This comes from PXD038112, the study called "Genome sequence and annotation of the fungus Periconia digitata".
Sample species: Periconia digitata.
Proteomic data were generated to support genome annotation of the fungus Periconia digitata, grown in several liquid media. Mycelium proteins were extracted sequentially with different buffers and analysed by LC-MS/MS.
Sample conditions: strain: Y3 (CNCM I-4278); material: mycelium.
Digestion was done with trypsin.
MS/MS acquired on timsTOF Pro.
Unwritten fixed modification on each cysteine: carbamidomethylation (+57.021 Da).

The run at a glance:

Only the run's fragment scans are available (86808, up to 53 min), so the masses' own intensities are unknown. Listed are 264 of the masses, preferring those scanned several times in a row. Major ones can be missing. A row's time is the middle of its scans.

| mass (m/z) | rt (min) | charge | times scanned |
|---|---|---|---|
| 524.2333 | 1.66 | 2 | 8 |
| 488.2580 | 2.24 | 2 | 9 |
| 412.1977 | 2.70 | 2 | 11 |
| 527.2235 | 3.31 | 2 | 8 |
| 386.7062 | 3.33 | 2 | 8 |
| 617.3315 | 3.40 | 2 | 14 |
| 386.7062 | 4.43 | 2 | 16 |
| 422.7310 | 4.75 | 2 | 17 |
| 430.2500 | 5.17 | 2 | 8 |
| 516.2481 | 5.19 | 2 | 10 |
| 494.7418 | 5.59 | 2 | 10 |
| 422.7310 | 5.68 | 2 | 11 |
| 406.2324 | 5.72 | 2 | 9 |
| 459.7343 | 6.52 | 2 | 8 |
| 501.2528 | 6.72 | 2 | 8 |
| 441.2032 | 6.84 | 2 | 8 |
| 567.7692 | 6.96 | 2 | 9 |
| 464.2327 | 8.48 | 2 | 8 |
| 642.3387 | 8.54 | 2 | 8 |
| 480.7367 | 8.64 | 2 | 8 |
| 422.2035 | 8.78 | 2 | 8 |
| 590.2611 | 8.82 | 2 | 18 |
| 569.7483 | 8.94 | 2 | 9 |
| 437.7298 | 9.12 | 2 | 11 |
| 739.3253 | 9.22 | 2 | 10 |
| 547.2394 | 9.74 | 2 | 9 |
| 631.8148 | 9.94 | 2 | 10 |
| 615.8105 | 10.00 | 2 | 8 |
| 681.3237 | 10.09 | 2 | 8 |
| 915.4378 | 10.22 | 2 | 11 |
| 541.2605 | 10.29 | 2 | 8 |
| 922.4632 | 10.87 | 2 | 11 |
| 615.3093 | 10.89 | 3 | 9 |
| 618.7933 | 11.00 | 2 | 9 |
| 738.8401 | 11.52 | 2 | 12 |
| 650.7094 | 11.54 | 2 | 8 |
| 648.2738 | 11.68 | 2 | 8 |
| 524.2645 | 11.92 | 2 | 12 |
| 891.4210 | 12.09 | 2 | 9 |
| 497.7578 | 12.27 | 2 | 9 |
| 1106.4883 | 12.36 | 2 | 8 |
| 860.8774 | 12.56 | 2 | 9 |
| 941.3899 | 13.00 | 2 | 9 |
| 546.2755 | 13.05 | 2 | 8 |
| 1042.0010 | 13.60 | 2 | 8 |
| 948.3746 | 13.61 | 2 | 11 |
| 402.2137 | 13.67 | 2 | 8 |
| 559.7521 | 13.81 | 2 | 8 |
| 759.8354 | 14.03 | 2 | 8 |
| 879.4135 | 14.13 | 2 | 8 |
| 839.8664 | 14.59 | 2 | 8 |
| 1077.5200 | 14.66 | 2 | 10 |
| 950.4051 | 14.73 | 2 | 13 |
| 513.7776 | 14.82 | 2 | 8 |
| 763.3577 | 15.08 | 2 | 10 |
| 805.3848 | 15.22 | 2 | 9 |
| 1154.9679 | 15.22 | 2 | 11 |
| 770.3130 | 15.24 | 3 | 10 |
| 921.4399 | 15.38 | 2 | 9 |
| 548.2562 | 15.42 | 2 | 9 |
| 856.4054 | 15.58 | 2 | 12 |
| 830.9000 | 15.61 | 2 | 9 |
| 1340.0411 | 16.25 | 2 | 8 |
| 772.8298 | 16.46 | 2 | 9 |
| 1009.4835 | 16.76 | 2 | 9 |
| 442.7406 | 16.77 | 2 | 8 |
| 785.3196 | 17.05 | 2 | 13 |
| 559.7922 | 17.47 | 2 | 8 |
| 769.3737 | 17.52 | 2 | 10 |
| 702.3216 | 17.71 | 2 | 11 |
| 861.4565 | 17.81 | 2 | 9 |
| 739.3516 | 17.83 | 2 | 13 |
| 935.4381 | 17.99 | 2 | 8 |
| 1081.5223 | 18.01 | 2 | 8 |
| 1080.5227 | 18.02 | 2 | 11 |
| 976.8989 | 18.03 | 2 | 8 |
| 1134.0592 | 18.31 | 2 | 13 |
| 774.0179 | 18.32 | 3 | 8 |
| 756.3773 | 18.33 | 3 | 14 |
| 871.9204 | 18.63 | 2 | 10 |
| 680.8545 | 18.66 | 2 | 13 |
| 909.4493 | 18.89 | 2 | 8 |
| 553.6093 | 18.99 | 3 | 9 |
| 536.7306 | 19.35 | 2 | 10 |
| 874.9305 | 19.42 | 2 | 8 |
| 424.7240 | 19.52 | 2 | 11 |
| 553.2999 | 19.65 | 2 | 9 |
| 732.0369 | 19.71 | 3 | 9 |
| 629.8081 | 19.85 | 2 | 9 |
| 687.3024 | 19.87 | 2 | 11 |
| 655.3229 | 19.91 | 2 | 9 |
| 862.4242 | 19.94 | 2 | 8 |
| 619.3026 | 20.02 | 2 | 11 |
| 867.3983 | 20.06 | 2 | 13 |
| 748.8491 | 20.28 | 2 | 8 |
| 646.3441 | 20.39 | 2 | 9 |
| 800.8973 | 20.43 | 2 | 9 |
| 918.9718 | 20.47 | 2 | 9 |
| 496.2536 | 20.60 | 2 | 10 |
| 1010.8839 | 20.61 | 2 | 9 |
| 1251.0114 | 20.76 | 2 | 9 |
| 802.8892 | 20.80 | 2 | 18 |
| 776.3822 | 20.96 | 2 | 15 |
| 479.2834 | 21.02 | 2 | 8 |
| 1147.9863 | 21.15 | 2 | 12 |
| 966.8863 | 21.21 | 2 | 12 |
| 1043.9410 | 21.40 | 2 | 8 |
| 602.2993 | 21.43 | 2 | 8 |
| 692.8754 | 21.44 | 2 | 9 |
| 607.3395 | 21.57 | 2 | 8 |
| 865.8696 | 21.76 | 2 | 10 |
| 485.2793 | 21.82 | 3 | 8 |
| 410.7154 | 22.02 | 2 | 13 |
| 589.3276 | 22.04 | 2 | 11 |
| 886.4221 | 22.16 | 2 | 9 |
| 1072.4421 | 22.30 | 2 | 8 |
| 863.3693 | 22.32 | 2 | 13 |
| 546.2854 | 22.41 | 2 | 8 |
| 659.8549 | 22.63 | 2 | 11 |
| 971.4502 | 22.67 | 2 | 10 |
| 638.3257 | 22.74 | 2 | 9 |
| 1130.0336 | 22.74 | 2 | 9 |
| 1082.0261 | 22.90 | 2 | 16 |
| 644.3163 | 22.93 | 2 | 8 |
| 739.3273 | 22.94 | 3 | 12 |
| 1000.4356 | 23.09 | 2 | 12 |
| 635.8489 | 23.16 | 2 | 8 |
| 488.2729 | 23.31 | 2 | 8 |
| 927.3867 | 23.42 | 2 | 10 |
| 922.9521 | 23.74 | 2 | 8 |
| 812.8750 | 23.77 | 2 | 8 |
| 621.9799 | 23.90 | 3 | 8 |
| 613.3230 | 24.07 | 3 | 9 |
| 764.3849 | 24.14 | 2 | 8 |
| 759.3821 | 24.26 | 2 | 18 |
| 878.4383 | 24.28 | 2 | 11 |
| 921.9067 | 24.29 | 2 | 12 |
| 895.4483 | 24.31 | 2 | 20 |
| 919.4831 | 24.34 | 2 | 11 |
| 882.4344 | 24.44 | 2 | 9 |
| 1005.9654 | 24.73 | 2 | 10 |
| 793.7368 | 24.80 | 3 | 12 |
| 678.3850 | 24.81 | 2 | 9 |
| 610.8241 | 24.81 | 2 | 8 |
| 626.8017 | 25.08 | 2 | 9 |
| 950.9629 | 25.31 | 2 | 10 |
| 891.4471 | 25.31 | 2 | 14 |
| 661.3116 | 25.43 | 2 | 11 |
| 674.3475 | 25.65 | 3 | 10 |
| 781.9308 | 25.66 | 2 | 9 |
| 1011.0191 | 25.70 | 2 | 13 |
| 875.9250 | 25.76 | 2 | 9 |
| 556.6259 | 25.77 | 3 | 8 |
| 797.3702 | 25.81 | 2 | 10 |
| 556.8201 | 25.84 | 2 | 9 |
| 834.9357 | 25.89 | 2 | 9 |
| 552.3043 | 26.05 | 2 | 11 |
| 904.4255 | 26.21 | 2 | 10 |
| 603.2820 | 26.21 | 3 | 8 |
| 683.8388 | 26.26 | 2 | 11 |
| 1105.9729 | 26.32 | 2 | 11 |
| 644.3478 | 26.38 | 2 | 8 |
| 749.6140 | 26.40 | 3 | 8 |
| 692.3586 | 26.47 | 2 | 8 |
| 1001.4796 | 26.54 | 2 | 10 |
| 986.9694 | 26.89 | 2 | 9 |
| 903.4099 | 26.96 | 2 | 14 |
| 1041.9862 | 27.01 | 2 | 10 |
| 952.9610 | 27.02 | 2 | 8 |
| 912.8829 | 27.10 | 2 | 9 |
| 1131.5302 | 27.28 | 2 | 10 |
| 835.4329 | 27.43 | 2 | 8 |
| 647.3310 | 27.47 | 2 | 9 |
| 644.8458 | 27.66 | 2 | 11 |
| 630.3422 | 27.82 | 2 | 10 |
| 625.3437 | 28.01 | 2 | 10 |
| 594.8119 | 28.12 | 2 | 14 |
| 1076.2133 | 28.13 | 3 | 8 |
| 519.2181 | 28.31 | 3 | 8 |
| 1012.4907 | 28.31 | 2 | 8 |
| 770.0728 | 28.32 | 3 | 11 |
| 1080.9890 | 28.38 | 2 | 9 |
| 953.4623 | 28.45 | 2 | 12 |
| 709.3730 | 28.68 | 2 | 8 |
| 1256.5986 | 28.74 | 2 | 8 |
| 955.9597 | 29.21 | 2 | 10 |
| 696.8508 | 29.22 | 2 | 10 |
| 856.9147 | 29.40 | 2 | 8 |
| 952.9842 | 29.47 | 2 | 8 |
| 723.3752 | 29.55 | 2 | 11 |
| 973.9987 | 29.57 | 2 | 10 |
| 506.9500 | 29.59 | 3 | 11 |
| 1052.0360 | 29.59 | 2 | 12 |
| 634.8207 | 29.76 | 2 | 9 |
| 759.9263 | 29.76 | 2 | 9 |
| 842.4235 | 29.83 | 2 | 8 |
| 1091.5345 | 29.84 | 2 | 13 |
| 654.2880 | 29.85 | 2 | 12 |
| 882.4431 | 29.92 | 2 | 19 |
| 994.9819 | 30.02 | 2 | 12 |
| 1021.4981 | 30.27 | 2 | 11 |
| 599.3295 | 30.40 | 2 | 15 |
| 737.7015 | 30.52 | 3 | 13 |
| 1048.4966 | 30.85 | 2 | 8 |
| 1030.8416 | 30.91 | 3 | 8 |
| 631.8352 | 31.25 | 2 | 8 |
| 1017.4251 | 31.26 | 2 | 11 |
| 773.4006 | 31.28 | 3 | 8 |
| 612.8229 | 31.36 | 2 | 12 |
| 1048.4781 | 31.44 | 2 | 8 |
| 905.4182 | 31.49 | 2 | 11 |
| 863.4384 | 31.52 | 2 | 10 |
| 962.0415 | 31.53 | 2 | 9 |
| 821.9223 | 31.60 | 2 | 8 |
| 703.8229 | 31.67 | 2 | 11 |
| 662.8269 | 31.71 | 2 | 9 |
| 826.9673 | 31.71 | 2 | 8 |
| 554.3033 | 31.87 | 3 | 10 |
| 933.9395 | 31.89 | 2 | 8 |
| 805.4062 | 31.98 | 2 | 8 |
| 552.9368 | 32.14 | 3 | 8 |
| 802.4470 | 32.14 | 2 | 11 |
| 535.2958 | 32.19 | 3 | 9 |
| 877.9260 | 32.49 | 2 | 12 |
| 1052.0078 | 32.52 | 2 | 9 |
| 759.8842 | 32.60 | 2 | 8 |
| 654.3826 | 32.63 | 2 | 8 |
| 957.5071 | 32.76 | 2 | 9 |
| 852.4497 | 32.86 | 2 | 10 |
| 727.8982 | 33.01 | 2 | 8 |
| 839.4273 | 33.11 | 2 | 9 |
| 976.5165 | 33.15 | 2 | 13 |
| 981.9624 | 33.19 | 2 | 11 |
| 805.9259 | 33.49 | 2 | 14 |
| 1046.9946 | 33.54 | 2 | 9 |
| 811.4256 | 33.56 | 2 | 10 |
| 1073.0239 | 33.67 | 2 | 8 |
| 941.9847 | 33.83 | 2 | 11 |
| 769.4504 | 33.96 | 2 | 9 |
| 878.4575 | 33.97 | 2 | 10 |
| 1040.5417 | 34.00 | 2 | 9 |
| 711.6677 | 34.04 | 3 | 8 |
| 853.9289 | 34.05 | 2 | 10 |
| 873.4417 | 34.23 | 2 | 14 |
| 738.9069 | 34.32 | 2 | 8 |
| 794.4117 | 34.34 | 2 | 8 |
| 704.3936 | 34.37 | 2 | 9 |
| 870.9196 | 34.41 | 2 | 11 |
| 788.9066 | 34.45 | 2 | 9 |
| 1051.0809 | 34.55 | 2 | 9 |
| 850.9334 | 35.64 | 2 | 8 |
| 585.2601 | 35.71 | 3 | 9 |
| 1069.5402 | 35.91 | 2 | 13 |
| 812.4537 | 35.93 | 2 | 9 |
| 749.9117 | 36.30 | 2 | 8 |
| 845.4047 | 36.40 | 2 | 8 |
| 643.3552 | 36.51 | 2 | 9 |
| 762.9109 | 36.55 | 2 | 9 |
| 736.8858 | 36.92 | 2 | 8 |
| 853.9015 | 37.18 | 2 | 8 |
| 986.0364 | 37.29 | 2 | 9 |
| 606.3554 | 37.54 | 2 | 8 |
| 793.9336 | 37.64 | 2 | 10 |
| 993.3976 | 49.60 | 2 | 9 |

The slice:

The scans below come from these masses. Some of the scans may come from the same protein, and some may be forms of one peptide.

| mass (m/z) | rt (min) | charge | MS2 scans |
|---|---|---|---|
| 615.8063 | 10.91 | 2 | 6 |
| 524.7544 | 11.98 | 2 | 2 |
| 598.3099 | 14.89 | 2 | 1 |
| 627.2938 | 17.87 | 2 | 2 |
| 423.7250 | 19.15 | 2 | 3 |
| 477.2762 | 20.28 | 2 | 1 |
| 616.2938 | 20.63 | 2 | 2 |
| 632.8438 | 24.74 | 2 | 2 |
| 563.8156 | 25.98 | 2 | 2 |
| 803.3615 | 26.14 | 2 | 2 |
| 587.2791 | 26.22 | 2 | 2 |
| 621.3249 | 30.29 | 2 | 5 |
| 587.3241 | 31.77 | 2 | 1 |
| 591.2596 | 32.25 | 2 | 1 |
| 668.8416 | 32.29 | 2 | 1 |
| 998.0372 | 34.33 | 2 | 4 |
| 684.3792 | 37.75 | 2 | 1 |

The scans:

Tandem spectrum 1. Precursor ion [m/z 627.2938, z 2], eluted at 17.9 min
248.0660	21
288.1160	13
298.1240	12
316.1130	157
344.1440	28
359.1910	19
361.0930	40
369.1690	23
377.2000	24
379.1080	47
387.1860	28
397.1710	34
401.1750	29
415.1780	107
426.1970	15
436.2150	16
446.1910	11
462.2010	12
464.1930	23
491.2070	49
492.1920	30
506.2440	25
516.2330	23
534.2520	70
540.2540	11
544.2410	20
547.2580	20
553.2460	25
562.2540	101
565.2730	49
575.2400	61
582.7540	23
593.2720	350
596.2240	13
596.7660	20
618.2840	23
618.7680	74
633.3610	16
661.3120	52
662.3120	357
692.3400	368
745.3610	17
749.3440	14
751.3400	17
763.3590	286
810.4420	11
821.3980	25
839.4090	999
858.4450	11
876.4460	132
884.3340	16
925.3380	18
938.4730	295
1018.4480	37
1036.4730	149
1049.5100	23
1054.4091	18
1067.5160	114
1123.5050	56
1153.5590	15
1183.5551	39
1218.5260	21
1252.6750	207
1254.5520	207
Fragment ions: no ion series assigned
Proposed sequence: none found

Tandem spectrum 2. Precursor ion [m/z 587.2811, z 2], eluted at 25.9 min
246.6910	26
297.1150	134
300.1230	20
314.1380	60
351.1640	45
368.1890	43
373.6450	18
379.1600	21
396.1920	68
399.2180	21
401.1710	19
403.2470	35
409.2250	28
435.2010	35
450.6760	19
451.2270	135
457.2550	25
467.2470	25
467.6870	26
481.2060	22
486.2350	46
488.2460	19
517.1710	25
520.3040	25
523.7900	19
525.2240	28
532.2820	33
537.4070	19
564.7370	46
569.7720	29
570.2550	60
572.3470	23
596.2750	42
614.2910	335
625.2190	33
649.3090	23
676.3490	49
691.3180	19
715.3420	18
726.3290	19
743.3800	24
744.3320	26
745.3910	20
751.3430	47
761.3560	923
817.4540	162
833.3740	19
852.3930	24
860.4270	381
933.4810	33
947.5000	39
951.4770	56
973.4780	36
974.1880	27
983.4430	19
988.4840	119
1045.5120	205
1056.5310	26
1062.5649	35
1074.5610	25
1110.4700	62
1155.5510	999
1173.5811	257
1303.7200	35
Fragment ions: b3-NH3 at 297.1150, y3 at 451.2270, y7-NH3 2+ at 486.2350, y4-H2O at 596.2750, y4 at 614.2910, y5-NH3 at 744.3320, y5 at 761.3560, b7-H2O at 852.3930, y6 at 860.4270, y7 at 988.4840, y8 at 1045.5120
Proposed sequence: QGQVFYFER
Chance of being right: 99%
Other contenders: n/a
From: DUF833-domain-containing protein (PDIGIT_LOCUS13624, A0A9W4UPB5)

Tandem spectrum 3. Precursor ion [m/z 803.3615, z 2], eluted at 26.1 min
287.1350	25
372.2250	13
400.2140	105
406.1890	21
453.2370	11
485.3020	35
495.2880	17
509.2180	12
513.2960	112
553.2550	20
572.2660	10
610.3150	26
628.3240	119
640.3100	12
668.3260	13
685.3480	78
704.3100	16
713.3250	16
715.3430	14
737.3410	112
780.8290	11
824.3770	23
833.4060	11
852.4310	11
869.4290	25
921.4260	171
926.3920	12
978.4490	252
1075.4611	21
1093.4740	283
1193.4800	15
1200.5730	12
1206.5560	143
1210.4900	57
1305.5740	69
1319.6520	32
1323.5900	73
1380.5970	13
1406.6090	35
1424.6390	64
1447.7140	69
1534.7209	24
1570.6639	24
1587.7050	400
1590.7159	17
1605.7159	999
Fragment ions: b7 2+ at 406.1890, b12-NH3 2+ at 704.3100, b8 at 926.3920, b10-NH3 at 1193.4800, b10 at 1210.4900, b11-H2O at 1305.5740, b11 at 1323.5900, b12-H2O at 1406.6090, b12 at 1424.6390, parent at 1605.7159
Proposed sequence: QEEHSSIDHFITY
Chance of being right: 65%
Other contenders: n/a
From: Bet v1-like protein (PDIGIT_LOCUS9500, A0A9W4UK75), if the peptide is right

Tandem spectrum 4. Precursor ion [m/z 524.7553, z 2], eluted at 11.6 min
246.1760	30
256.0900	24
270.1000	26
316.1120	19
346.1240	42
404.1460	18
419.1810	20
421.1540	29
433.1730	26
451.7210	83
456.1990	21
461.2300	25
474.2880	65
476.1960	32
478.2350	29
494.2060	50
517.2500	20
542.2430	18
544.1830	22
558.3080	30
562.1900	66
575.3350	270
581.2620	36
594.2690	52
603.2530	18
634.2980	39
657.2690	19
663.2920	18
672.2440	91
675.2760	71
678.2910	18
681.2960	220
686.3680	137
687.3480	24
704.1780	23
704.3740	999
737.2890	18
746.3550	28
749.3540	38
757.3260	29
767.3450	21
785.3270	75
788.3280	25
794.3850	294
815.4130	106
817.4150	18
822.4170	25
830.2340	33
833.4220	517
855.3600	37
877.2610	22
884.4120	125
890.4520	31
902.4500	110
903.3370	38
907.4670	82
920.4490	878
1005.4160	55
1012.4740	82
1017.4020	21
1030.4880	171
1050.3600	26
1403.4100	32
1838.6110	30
Fragment ions: y2 at 246.1760, int. SEE at 346.1240, y8-H2O 2+ at 451.7210, y4 at 474.2880, y5-NH3 at 558.3080, y5 at 575.3350, b7-H2O at 672.2440, y6-H2O at 686.3680, y6-NH3 at 687.3480, y6 at 704.3740, b8-H2O at 785.3270, y7-H2O at 815.4130, y7 at 833.4220, y8 at 920.4490
Proposed sequence: GASEETDIVK
Chance of being right: 99%
Other contenders: n/a
From: Bet v1-like protein (PDIGIT_LOCUS9500, A0A9W4UK75)

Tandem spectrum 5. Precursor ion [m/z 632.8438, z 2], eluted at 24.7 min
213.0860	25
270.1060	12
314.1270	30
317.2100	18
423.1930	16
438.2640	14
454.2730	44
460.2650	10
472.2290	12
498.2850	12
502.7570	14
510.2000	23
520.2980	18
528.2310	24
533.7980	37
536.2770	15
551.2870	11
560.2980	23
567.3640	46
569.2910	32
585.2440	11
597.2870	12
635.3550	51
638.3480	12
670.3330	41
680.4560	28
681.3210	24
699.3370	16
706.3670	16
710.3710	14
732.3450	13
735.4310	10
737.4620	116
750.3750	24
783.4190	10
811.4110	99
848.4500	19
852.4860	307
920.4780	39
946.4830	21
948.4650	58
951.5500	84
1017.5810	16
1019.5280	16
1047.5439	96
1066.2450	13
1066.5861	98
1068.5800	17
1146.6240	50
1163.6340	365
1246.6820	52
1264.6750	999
Fragment ions: int. PD at 213.0860, b3 at 314.1270, y3 at 317.2100, y4 at 454.2730, b5 at 528.2310, y10 2+ at 533.7980, y5 at 567.3640, b6 at 585.2440, int. PDVDGI at 597.2870, y6 at 680.4560, y7 at 737.4620, a8 at 783.4190, b8 at 811.4110, y8 at 852.4860, a9 at 920.4780, b9 at 948.4650, y9 at 951.5500, b10 at 1047.5439, y10 at 1066.5861, y11-NH3 at 1146.6240, y11 at 1163.6340, parent at 1264.6750
Proposed sequence: TPDVDGIIHVAK
Chance of being right: 99%
Other contenders: n/a
From: DUF833-domain-containing protein (PDIGIT_LOCUS13624, A0A9W4UPB5)

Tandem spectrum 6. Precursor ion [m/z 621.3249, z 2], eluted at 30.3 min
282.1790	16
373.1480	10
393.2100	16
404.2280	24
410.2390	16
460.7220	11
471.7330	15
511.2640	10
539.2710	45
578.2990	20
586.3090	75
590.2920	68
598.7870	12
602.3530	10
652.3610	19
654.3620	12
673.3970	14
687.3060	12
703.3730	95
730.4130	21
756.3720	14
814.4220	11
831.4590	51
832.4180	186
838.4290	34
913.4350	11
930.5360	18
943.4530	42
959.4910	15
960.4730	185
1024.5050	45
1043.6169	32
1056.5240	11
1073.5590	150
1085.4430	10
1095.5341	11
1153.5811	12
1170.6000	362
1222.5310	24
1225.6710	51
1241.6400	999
Fragment ions: b3 at 282.1790, int. GEW at 373.1480, b4-NH3 at 393.2100, y3 at 404.2280, b4 at 410.2390, y8-H2O 2+ at 471.7330, y5 at 590.2920, b6 at 652.3610, y6 at 703.3730, y7 at 832.4180, b8 at 838.4290, y8-NH3 at 943.4530, y8 at 960.4730, b9 at 1024.5050, y9-NH3 at 1056.5240, y9 at 1073.5590, b10 at 1095.5341, y10-NH3 at 1153.5811, y10 at 1170.6000, parent at 1241.6400
Proposed sequence: APLQELGEWAK
Chance of being right: 99%
Other contenders: n/a
From: Arabinanase/levansucrase/invertase (PDIGIT_LOCUS5614, A0A9W4UAC3)

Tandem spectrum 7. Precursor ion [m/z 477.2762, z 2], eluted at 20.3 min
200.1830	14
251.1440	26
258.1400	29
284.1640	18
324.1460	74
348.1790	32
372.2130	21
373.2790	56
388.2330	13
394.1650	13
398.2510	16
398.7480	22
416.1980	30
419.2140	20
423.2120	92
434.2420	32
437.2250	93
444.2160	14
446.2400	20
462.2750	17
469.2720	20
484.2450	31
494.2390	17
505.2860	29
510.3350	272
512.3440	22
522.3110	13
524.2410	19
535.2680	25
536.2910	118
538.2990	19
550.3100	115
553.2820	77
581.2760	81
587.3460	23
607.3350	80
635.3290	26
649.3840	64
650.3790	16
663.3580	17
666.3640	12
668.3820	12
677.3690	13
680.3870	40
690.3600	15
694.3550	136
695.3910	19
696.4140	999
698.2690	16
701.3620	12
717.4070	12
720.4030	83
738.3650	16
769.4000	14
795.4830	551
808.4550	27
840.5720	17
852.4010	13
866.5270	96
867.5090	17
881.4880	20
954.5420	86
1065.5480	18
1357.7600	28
Fragment ions: b3 at 258.1400, y3 at 373.2790, y6 2+ at 398.2510, int. VWH at 423.2120, int. WHL at 437.2250, b4 at 444.2160, y4 at 510.3350, int. VWHL at 536.2910, int. WHLI at 550.3100, a5 at 553.2820, b5 at 581.2760, a6 at 666.3640, b6 at 694.3550, y5 at 696.4140, y6 at 795.4830, y7 at 866.5270
Proposed sequence: SAVWHLIK
Chance of being right: 99%
Other contenders: n/a
From: Bet v1-like protein (PDIGIT_LOCUS9500, A0A9W4UK75)

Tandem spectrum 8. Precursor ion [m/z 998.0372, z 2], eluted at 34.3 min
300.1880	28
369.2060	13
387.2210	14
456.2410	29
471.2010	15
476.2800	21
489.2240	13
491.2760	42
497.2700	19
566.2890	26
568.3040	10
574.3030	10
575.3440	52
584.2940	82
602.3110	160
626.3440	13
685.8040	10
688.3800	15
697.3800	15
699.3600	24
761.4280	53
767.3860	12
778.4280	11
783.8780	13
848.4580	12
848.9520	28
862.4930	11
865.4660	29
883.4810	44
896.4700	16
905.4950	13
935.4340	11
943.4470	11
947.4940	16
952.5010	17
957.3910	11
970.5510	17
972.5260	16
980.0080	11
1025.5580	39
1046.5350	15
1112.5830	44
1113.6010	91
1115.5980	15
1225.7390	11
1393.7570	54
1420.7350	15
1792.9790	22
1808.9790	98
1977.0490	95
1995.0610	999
Fragment ions: b3 at 300.1880, b4-H2O at 369.2060, b4 at 387.2210, b5-H2O at 456.2410, y4 at 476.2800, y5 at 575.3440, b6-H2O at 584.2940, b6 at 602.3110, y13-H2O 2+ at 688.3800, y13 2+ at 697.3800, b7 at 699.3600, y16 2+ at 848.4580, y8 at 862.4930, b9-H2O at 865.4660, b9 at 883.4810, y17-NH3 2+ at 896.4700, b10-H2O at 952.5010, y9 at 1025.5580, y10 at 1112.5830, y13 at 1393.7570, b14 at 1420.7350, y17 at 1808.9790, parent at 1995.0610
Proposed sequence: SVISSQPALSYTSVVSTIR
Chance of being right: 99%
Other contenders: n/a
From: Bet v1-like protein (PDIGIT_LOCUS9500, A0A9W4UK75)

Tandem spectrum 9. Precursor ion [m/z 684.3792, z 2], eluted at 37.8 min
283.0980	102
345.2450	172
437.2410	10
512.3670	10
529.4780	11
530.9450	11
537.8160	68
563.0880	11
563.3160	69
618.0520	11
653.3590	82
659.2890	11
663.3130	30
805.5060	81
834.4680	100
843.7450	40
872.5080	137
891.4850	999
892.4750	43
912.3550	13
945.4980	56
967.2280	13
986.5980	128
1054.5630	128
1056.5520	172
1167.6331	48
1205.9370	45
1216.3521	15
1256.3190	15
Fragment ions: y3 at 345.2450, y8-H2O 2+ at 437.2410, y7 at 834.4680, y8 at 891.4850, y9 at 1054.5630, y10 at 1167.6331
Proposed sequence: SLLYGFVQDVVK
Chance of being right: 90%
Other contenders: n/a
From: DUF833-domain-containing protein (PDIGIT_LOCUS13624, A0A9W4UPB5)

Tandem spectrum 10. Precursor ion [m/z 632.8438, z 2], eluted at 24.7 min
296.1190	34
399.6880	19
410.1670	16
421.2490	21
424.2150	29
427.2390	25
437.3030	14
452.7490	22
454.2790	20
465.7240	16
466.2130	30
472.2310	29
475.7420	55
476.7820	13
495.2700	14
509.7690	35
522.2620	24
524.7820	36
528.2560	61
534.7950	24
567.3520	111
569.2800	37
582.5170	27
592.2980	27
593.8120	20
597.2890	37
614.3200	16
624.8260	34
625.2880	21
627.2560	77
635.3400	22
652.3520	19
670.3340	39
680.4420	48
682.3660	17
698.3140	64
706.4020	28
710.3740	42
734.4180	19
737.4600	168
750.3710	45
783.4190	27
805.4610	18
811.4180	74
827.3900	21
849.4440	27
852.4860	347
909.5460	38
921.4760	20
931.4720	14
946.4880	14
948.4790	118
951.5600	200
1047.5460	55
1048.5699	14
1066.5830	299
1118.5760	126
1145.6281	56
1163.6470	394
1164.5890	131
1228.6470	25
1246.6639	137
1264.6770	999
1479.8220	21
The same precursor as scan 5 and at about the same time. The peaks in common include scan 5's y4, y5, y6, y7, y8, y9, y10 and y11.
Fragment ions: b3-H2O at 296.1190, y4 at 454.2790, y5 at 567.3520, int. PDVDGI at 597.2890, y6 at 680.4420, y7 at 737.4600, a8 at 783.4190, b8 at 811.4180, y8 at 852.4860, b9 at 948.4790, y9 at 951.5600, b10 at 1047.5460, y10-H2O at 1048.5699, y10 at 1066.5830, b11 at 1118.5760, y11-H2O at 1145.6281, y11 at 1163.6470, parent at 1264.6770
Proposed sequence: TPDVDGIIHVAK
Chance of being right: 99%
Other contenders: n/a
From: DUF833-domain-containing protein (PDIGIT_LOCUS13624, A0A9W4UPB5)

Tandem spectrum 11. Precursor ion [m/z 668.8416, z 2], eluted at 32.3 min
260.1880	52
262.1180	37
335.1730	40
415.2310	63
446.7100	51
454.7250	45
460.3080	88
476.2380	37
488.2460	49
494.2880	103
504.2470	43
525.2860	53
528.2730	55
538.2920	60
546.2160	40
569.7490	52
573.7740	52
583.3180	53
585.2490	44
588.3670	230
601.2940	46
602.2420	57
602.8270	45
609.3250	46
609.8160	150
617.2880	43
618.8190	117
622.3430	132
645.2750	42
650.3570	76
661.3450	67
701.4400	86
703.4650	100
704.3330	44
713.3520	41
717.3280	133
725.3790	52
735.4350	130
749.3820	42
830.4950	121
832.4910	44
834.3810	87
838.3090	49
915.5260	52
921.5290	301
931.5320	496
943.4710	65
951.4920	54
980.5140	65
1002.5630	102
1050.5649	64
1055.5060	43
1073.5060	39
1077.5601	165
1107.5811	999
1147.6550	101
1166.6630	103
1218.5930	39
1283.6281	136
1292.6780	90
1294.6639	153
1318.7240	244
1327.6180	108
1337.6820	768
Fragment ions: y4 at 494.2880, y10-H2O 2+ at 609.3250, y10-NH3 2+ at 609.8160, y6 at 735.4350, y7 at 921.5290, y8 at 1050.5649, b9-H2O at 1073.5060, y9 at 1107.5811, y10-NH3 at 1218.5930
Proposed sequence: TQGEWLQTFVK
Chance of being right: 99%
Other contenders: n/a
From: Uncharacterized protein (PDIGIT_LOCUS3086, A0A9W4U6R5)

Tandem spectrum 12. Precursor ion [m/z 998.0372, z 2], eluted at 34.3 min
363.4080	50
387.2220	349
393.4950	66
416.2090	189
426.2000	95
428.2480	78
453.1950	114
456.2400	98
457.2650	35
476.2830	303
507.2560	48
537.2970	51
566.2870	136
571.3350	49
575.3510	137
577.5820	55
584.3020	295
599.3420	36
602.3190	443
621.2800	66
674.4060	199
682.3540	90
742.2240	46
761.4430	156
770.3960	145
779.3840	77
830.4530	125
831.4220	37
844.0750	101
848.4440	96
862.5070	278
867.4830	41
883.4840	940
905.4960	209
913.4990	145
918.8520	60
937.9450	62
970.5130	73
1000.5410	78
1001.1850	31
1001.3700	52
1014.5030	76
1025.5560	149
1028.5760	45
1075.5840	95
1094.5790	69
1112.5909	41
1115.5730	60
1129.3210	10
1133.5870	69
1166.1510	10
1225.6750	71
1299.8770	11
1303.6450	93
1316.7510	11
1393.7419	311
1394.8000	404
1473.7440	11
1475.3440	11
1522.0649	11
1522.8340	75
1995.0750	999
Same precursor as scan 8 and at about the same time. Recurring here: that scan's b9, y4, y5, y8, y9, y10, y13 and y16 2+.
Fragment ions: b4 at 387.2220, int. ISSQ at 416.2090, b5-H2O at 456.2400, y4 at 476.2830, y5 at 575.3510, b6-H2O at 584.3020, b6 at 602.3190, b7-NH3 at 682.3540, y7 at 761.4430, b8 at 770.3960, y16 2+ at 848.4440, y8 at 862.5070, b9 at 883.4840, b10 at 970.5130, y9 at 1025.5560, y10-H2O at 1094.5790, y10 at 1112.5909, b11-H2O at 1115.5730, b11 at 1133.5870, y11 at 1225.6750, b13-H2O at 1303.6450, y13 at 1393.7419, parent at 1995.0750
Proposed sequence: SVISSQPALSYTSVVSTIR
Chance of being right: 99%
Other contenders: n/a
From: Bet v1-like protein (PDIGIT_LOCUS9500, A0A9W4UK75)

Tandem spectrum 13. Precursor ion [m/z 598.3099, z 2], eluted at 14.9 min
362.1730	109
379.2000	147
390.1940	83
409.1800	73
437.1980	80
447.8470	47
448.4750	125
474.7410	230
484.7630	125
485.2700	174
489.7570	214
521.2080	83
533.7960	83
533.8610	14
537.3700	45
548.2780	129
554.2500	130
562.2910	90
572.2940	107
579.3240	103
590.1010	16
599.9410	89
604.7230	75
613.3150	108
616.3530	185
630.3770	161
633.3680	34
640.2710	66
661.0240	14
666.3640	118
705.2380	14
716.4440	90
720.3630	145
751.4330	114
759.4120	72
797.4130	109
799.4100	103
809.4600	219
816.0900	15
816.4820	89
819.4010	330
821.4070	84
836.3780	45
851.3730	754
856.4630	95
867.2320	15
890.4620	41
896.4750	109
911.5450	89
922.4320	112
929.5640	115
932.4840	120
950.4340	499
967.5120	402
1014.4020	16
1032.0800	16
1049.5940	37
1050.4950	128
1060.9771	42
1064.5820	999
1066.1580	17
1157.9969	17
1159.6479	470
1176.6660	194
Fragment ions: b4 at 437.1980, int. PAHEI at 548.2780, y6 at 630.3770, y7 at 759.4120, b8 at 851.3730, y8 at 896.4750, a9 at 922.4320, b9 at 950.4340, y9 at 967.5120, y10 at 1064.5820
Proposed sequence: MPAHEIGDVVK
Chance of being right: 99%
Other contenders: n/a
From: DUF833-domain-containing protein (PDIGIT_LOCUS13624, A0A9W4UPB5)

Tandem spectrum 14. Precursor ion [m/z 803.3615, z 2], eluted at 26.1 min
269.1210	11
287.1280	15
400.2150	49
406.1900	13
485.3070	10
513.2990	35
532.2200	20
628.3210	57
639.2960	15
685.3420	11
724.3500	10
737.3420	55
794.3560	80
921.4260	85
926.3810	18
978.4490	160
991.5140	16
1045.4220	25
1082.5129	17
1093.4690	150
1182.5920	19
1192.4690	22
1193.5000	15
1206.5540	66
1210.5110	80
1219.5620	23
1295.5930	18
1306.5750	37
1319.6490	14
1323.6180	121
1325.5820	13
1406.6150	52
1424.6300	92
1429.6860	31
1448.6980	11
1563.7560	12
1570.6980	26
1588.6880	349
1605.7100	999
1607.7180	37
Fragment ions: b7 2+ at 406.1900, b9 2+ at 532.2200, parent-H2O 2+ at 794.3560, b8 at 926.3810, b9-H2O at 1045.4220, y9 at 1082.5129, b10-NH3 at 1193.5000, b10 at 1210.5110, y10 at 1219.5620, a11 at 1295.5930, b11-NH3 at 1306.5750, b11 at 1323.6180, b12-H2O at 1406.6150, b12 at 1424.6300, parent at 1605.7100
Proposed sequence: QEEHSSIDHFITY
Chance of being right: 99%
Other contenders: n/a
From: Bet v1-like protein (PDIGIT_LOCUS9500, A0A9W4UK75)

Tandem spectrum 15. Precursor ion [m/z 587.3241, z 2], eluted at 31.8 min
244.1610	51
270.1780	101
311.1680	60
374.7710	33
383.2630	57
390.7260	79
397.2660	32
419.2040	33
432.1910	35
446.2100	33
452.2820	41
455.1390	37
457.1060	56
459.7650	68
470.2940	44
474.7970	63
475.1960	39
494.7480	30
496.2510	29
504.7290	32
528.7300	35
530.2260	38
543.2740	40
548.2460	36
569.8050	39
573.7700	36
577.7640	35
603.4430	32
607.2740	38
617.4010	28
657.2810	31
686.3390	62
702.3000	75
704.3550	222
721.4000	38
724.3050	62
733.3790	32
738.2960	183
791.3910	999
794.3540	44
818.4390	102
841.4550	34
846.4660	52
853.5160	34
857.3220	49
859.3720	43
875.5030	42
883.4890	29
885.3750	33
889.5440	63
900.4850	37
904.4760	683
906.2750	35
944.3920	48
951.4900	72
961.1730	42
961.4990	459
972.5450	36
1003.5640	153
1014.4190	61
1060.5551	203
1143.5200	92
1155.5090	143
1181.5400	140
Fragment ions: y2 at 244.1610, b3 at 270.1780, b4 at 383.2630, b5-H2O at 452.2820, b5 at 470.2940, y6-H2O at 686.3390, y6 at 704.3550, y7 at 791.3910, y8 at 904.4760, y9 at 1003.5640, y10 at 1060.5551
Proposed sequence: LGVLSIDTMPK
Chance of being right: 99%
Other contenders: n/a
From: DUF833-domain-containing protein (PDIGIT_LOCUS13624, A0A9W4UPB5)

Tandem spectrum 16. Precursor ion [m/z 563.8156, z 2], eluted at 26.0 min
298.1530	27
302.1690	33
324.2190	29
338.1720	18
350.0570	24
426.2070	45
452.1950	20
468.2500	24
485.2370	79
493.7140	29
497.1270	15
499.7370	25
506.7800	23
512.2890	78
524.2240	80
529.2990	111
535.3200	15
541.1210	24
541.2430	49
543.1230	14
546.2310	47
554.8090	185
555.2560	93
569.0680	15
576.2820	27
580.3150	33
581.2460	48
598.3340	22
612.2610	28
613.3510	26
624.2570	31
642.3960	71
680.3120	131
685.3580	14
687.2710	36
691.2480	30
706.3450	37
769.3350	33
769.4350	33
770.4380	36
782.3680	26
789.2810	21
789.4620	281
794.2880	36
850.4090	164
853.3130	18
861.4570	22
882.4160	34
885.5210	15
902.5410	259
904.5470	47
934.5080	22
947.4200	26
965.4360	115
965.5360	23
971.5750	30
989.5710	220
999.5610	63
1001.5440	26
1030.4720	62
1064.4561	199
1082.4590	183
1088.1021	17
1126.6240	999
Fragment ions: y5-NH3 at 512.2890, y5 at 529.2990, parent-H2O 2+ at 554.8090, b5-H2O at 580.3150, b5 at 598.3340, y6 at 642.3960, y7 at 789.4620, y8-NH3 at 885.5210, y8 at 902.5410, b9-H2O at 934.5080, y9-H2O at 971.5750, y9 at 989.5710
Proposed sequence: HSIFIPSIGR
Chance of being right: 99%
Other contenders: n/a
From: DUF833-domain-containing protein (PDIGIT_LOCUS13624, A0A9W4UPB5)

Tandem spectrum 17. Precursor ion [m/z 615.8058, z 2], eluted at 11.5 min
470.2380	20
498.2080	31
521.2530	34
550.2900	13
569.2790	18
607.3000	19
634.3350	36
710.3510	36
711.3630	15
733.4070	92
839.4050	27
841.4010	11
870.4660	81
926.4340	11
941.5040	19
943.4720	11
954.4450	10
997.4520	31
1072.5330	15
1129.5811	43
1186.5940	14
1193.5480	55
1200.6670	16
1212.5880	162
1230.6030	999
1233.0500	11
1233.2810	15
Fragment ions: b5 at 498.2080, y5 at 521.2530, parent-NH3 2+ at 607.3000, y6 at 634.3350, b7 at 710.3510, y7 at 733.4070, b8 at 839.4050, y8 at 870.4660, b9 at 926.4340, y9 at 941.5040, y10 at 1072.5330, y11 at 1129.5811, parent at 1230.6030
Proposed sequence: TGMAHVIESASK
Chance of being right: 99%
Other contenders: n/a
From: Uncharacterized protein (PDIGIT_LOCUS3086, A0A9W4U6R5)

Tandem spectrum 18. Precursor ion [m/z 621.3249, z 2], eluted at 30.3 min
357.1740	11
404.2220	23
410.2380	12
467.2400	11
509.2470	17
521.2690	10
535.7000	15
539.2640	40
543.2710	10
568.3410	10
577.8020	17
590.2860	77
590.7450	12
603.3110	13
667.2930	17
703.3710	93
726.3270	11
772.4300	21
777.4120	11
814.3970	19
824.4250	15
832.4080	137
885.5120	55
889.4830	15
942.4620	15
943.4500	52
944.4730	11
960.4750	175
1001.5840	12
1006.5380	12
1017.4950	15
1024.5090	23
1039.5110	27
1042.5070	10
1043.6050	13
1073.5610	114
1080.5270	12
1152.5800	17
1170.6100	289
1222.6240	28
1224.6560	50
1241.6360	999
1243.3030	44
Same precursor as scan 6 and at about the same time. Recurring here: scan 6's b9, y3, y5, y6, y7, y8, y9 and y10.
Fragment ions: y3 at 404.2220, b4 at 410.2380, b5-H2O at 521.2690, y5 at 590.2860, y6 at 703.3710, y7-H2O at 814.3970, y7 at 832.4080, y8-H2O at 942.4620, y8-NH3 at 943.4500, y8 at 960.4750, b9 at 1024.5090, y9 at 1073.5610, y10 at 1170.6100
Proposed sequence: APLQELGEWAK
Chance of being right: 99%
Other contenders: n/a
From: Arabinanase/levansucrase/invertase (PDIGIT_LOCUS5614, A0A9W4UAC3)

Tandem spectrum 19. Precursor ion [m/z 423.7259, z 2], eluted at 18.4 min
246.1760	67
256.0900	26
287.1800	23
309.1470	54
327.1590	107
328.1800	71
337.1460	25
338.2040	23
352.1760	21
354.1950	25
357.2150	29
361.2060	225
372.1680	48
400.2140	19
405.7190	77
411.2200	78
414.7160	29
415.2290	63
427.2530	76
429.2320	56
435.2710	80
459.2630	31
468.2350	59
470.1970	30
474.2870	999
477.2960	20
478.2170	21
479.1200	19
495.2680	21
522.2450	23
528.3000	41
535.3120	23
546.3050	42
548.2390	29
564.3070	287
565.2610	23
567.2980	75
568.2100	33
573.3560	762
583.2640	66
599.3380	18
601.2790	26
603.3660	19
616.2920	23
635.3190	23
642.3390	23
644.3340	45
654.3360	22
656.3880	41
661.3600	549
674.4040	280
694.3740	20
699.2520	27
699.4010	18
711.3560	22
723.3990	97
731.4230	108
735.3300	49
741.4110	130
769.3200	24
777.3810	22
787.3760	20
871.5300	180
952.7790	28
Fragment ions: y2 at 246.1760, b3-H2O at 256.0900, y5 2+ at 287.1800, y7-H2O 2+ at 357.2150, y3 at 361.2060, int. VLDV at 427.2530, int. TVLD at 429.2320, y4 at 474.2870, y5 at 573.3560, b6-H2O at 583.2640, b6 at 601.2790, y6-H2O at 656.3880, y6 at 674.4040, y7 at 731.4230
Proposed sequence: DGTVLDVK
Chance of being right: 99%
Other contenders: n/a
From: Bet v1-like protein (PDIGIT_LOCUS9500, A0A9W4UK75)

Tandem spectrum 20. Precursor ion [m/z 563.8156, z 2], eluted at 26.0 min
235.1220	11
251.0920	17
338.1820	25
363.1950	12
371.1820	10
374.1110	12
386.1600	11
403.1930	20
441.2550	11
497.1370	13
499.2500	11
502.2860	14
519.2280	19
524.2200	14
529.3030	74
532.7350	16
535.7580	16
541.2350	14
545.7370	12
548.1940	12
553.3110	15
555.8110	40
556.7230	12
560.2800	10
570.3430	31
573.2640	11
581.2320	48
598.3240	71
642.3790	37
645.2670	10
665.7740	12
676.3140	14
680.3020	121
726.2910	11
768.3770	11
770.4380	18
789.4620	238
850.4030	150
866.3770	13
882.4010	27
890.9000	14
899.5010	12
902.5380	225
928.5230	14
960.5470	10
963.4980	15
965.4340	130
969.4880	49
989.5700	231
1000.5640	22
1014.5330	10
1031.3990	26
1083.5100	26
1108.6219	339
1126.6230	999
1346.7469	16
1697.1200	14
The same precursor as scan 16 and at about the same time. Recurring here: that scan's b5, y5, y7, y8 and y9.
Fragment ions: b3 at 338.1820, y5 at 529.3030, b5 at 598.3240, y6 at 642.3790, y7 at 789.4620, y8 at 902.5380, y9 at 989.5700, parent at 1126.6230
Proposed sequence: HSIFIPSIGR
Chance of being right: 90%
Other contenders: n/a
From: DUF833-domain-containing protein (PDIGIT_LOCUS13624, A0A9W4UPB5)

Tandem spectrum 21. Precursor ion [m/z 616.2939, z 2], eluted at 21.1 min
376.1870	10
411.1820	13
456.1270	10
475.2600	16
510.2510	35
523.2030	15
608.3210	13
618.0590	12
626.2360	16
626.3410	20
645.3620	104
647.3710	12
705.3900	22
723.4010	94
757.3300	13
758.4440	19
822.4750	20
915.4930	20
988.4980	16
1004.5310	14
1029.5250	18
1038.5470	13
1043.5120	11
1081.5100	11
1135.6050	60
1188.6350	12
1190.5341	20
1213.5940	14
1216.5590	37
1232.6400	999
Fragment ions: y3 at 376.1870, b5-H2O at 456.1270, y4 at 475.2600, b7-H2O at 626.2360, y6 at 645.3620, b8 at 757.3300, y7 at 758.4440
Proposed sequence: EDGDGLGIVSNR
Chance of being right: 90%
Other contenders: n/a
From: DUF833-domain-containing protein (PDIGIT_LOCUS13624, A0A9W4UPB5)
Likely interfering peptide: PPTDVPPPLDGK [z=2] - b4 at 411.1820, b5 at 510.2510, y6 at 626.3410, y7 at 723.4010

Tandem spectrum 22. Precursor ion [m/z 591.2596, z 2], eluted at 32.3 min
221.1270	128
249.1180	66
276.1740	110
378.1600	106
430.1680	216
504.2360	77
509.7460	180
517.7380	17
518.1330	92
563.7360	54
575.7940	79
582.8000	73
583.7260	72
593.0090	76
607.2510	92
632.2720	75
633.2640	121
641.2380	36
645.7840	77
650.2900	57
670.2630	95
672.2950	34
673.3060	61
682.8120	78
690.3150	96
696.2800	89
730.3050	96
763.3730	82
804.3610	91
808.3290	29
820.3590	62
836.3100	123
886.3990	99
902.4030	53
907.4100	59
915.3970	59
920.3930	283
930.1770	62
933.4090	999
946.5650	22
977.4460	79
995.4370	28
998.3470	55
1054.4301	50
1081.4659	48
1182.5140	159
Fragment ions: a2 at 221.1270, b2 at 249.1180, b3 at 378.1600, int. EYH at 430.1680, y4 at 504.2360, y6 at 804.3610, b7-H2O at 902.4030, y7-H2O at 915.3970, b7 at 920.3930, y7 at 933.4090, b8 at 977.4460
Proposed sequence: TFEYHIEGW
Chance of being right: 98%
Other contenders: n/a
From: DUF833-domain-containing protein (PDIGIT_LOCUS13624, A0A9W4UPB5)

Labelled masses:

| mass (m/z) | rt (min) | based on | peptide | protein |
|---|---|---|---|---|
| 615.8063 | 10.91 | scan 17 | TGMAHVIESASK | Uncharacterized protein (A0A9W4U6R5) |
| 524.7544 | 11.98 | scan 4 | GASEETDIVK | Bet v1-like protein (A0A9W4UK75) |
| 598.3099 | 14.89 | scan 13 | MPAHEIGDVVK | DUF833-domain-containing protein (A0A9W4UPB5) |
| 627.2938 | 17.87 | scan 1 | not assigned | - |
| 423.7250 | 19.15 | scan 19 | DGTVLDVK | Bet v1-like protein (A0A9W4UK75) |
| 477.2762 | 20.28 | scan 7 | SAVWHLIK | Bet v1-like protein (A0A9W4UK75) |
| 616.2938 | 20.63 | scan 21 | EDGDGLGIVSNR | DUF833-domain-containing protein (A0A9W4UPB5) |
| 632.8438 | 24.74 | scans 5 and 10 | TPDVDGIIHVAK | DUF833-domain-containing protein (A0A9W4UPB5) |
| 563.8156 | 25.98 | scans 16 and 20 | HSIFIPSIGR | DUF833-domain-containing protein (A0A9W4UPB5) |
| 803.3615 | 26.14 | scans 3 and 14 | QEEHSSIDHFITY | Bet v1-like protein (A0A9W4UK75) |
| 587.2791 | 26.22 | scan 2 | QGQVFYFER | DUF833-domain-containing protein (A0A9W4UPB5) |
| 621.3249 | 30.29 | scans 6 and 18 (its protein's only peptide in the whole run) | APLQELGEWAK | Arabinanase/levansucrase/invertase (A0A9W4UAC3) (rests on one peptide) |
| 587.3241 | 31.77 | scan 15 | LGVLSIDTMPK | DUF833-domain-containing protein (A0A9W4UPB5) |
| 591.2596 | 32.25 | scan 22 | TFEYHIEGW | DUF833-domain-containing protein (A0A9W4UPB5) |
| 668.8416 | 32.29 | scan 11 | TQGEWLQTFVK | Uncharacterized protein (A0A9W4U6R5) |
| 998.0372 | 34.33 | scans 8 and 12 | SVISSQPALSYTSVVSTIR | Bet v1-like protein (A0A9W4UK75) |
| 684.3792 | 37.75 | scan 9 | SLLYGFVQDVVK | DUF833-domain-containing protein (A0A9W4UPB5) |

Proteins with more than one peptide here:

- Scans 2, 5, 9, 10, 13, 15, 16, 20, 21 and 22: 8 peptides of DUF833-domain-containing protein (PDIGIT_LOCUS13624, A0A9W4UPB5). These scans cover residues 123-134, 136-159, 209-219, 235-244, 252-262, 286-294 and 312-320 of its 320 residues.
- Scans 4, 7, 8, 12, 14 and 19: 5 peptides of Bet v1-like protein (PDIGIT_LOCUS9500, A0A9W4UK75). These scans cover residues 20-27, 46-55 and 60-99 of its 153 residues. Scan 3 may belong here too.
- Scans 11 and 17: 2 peptides of Uncharacterized protein (PDIGIT_LOCUS3086, A0A9W4U6R5). These scans cover residues 157-168 and 211-221 of its 229 residues.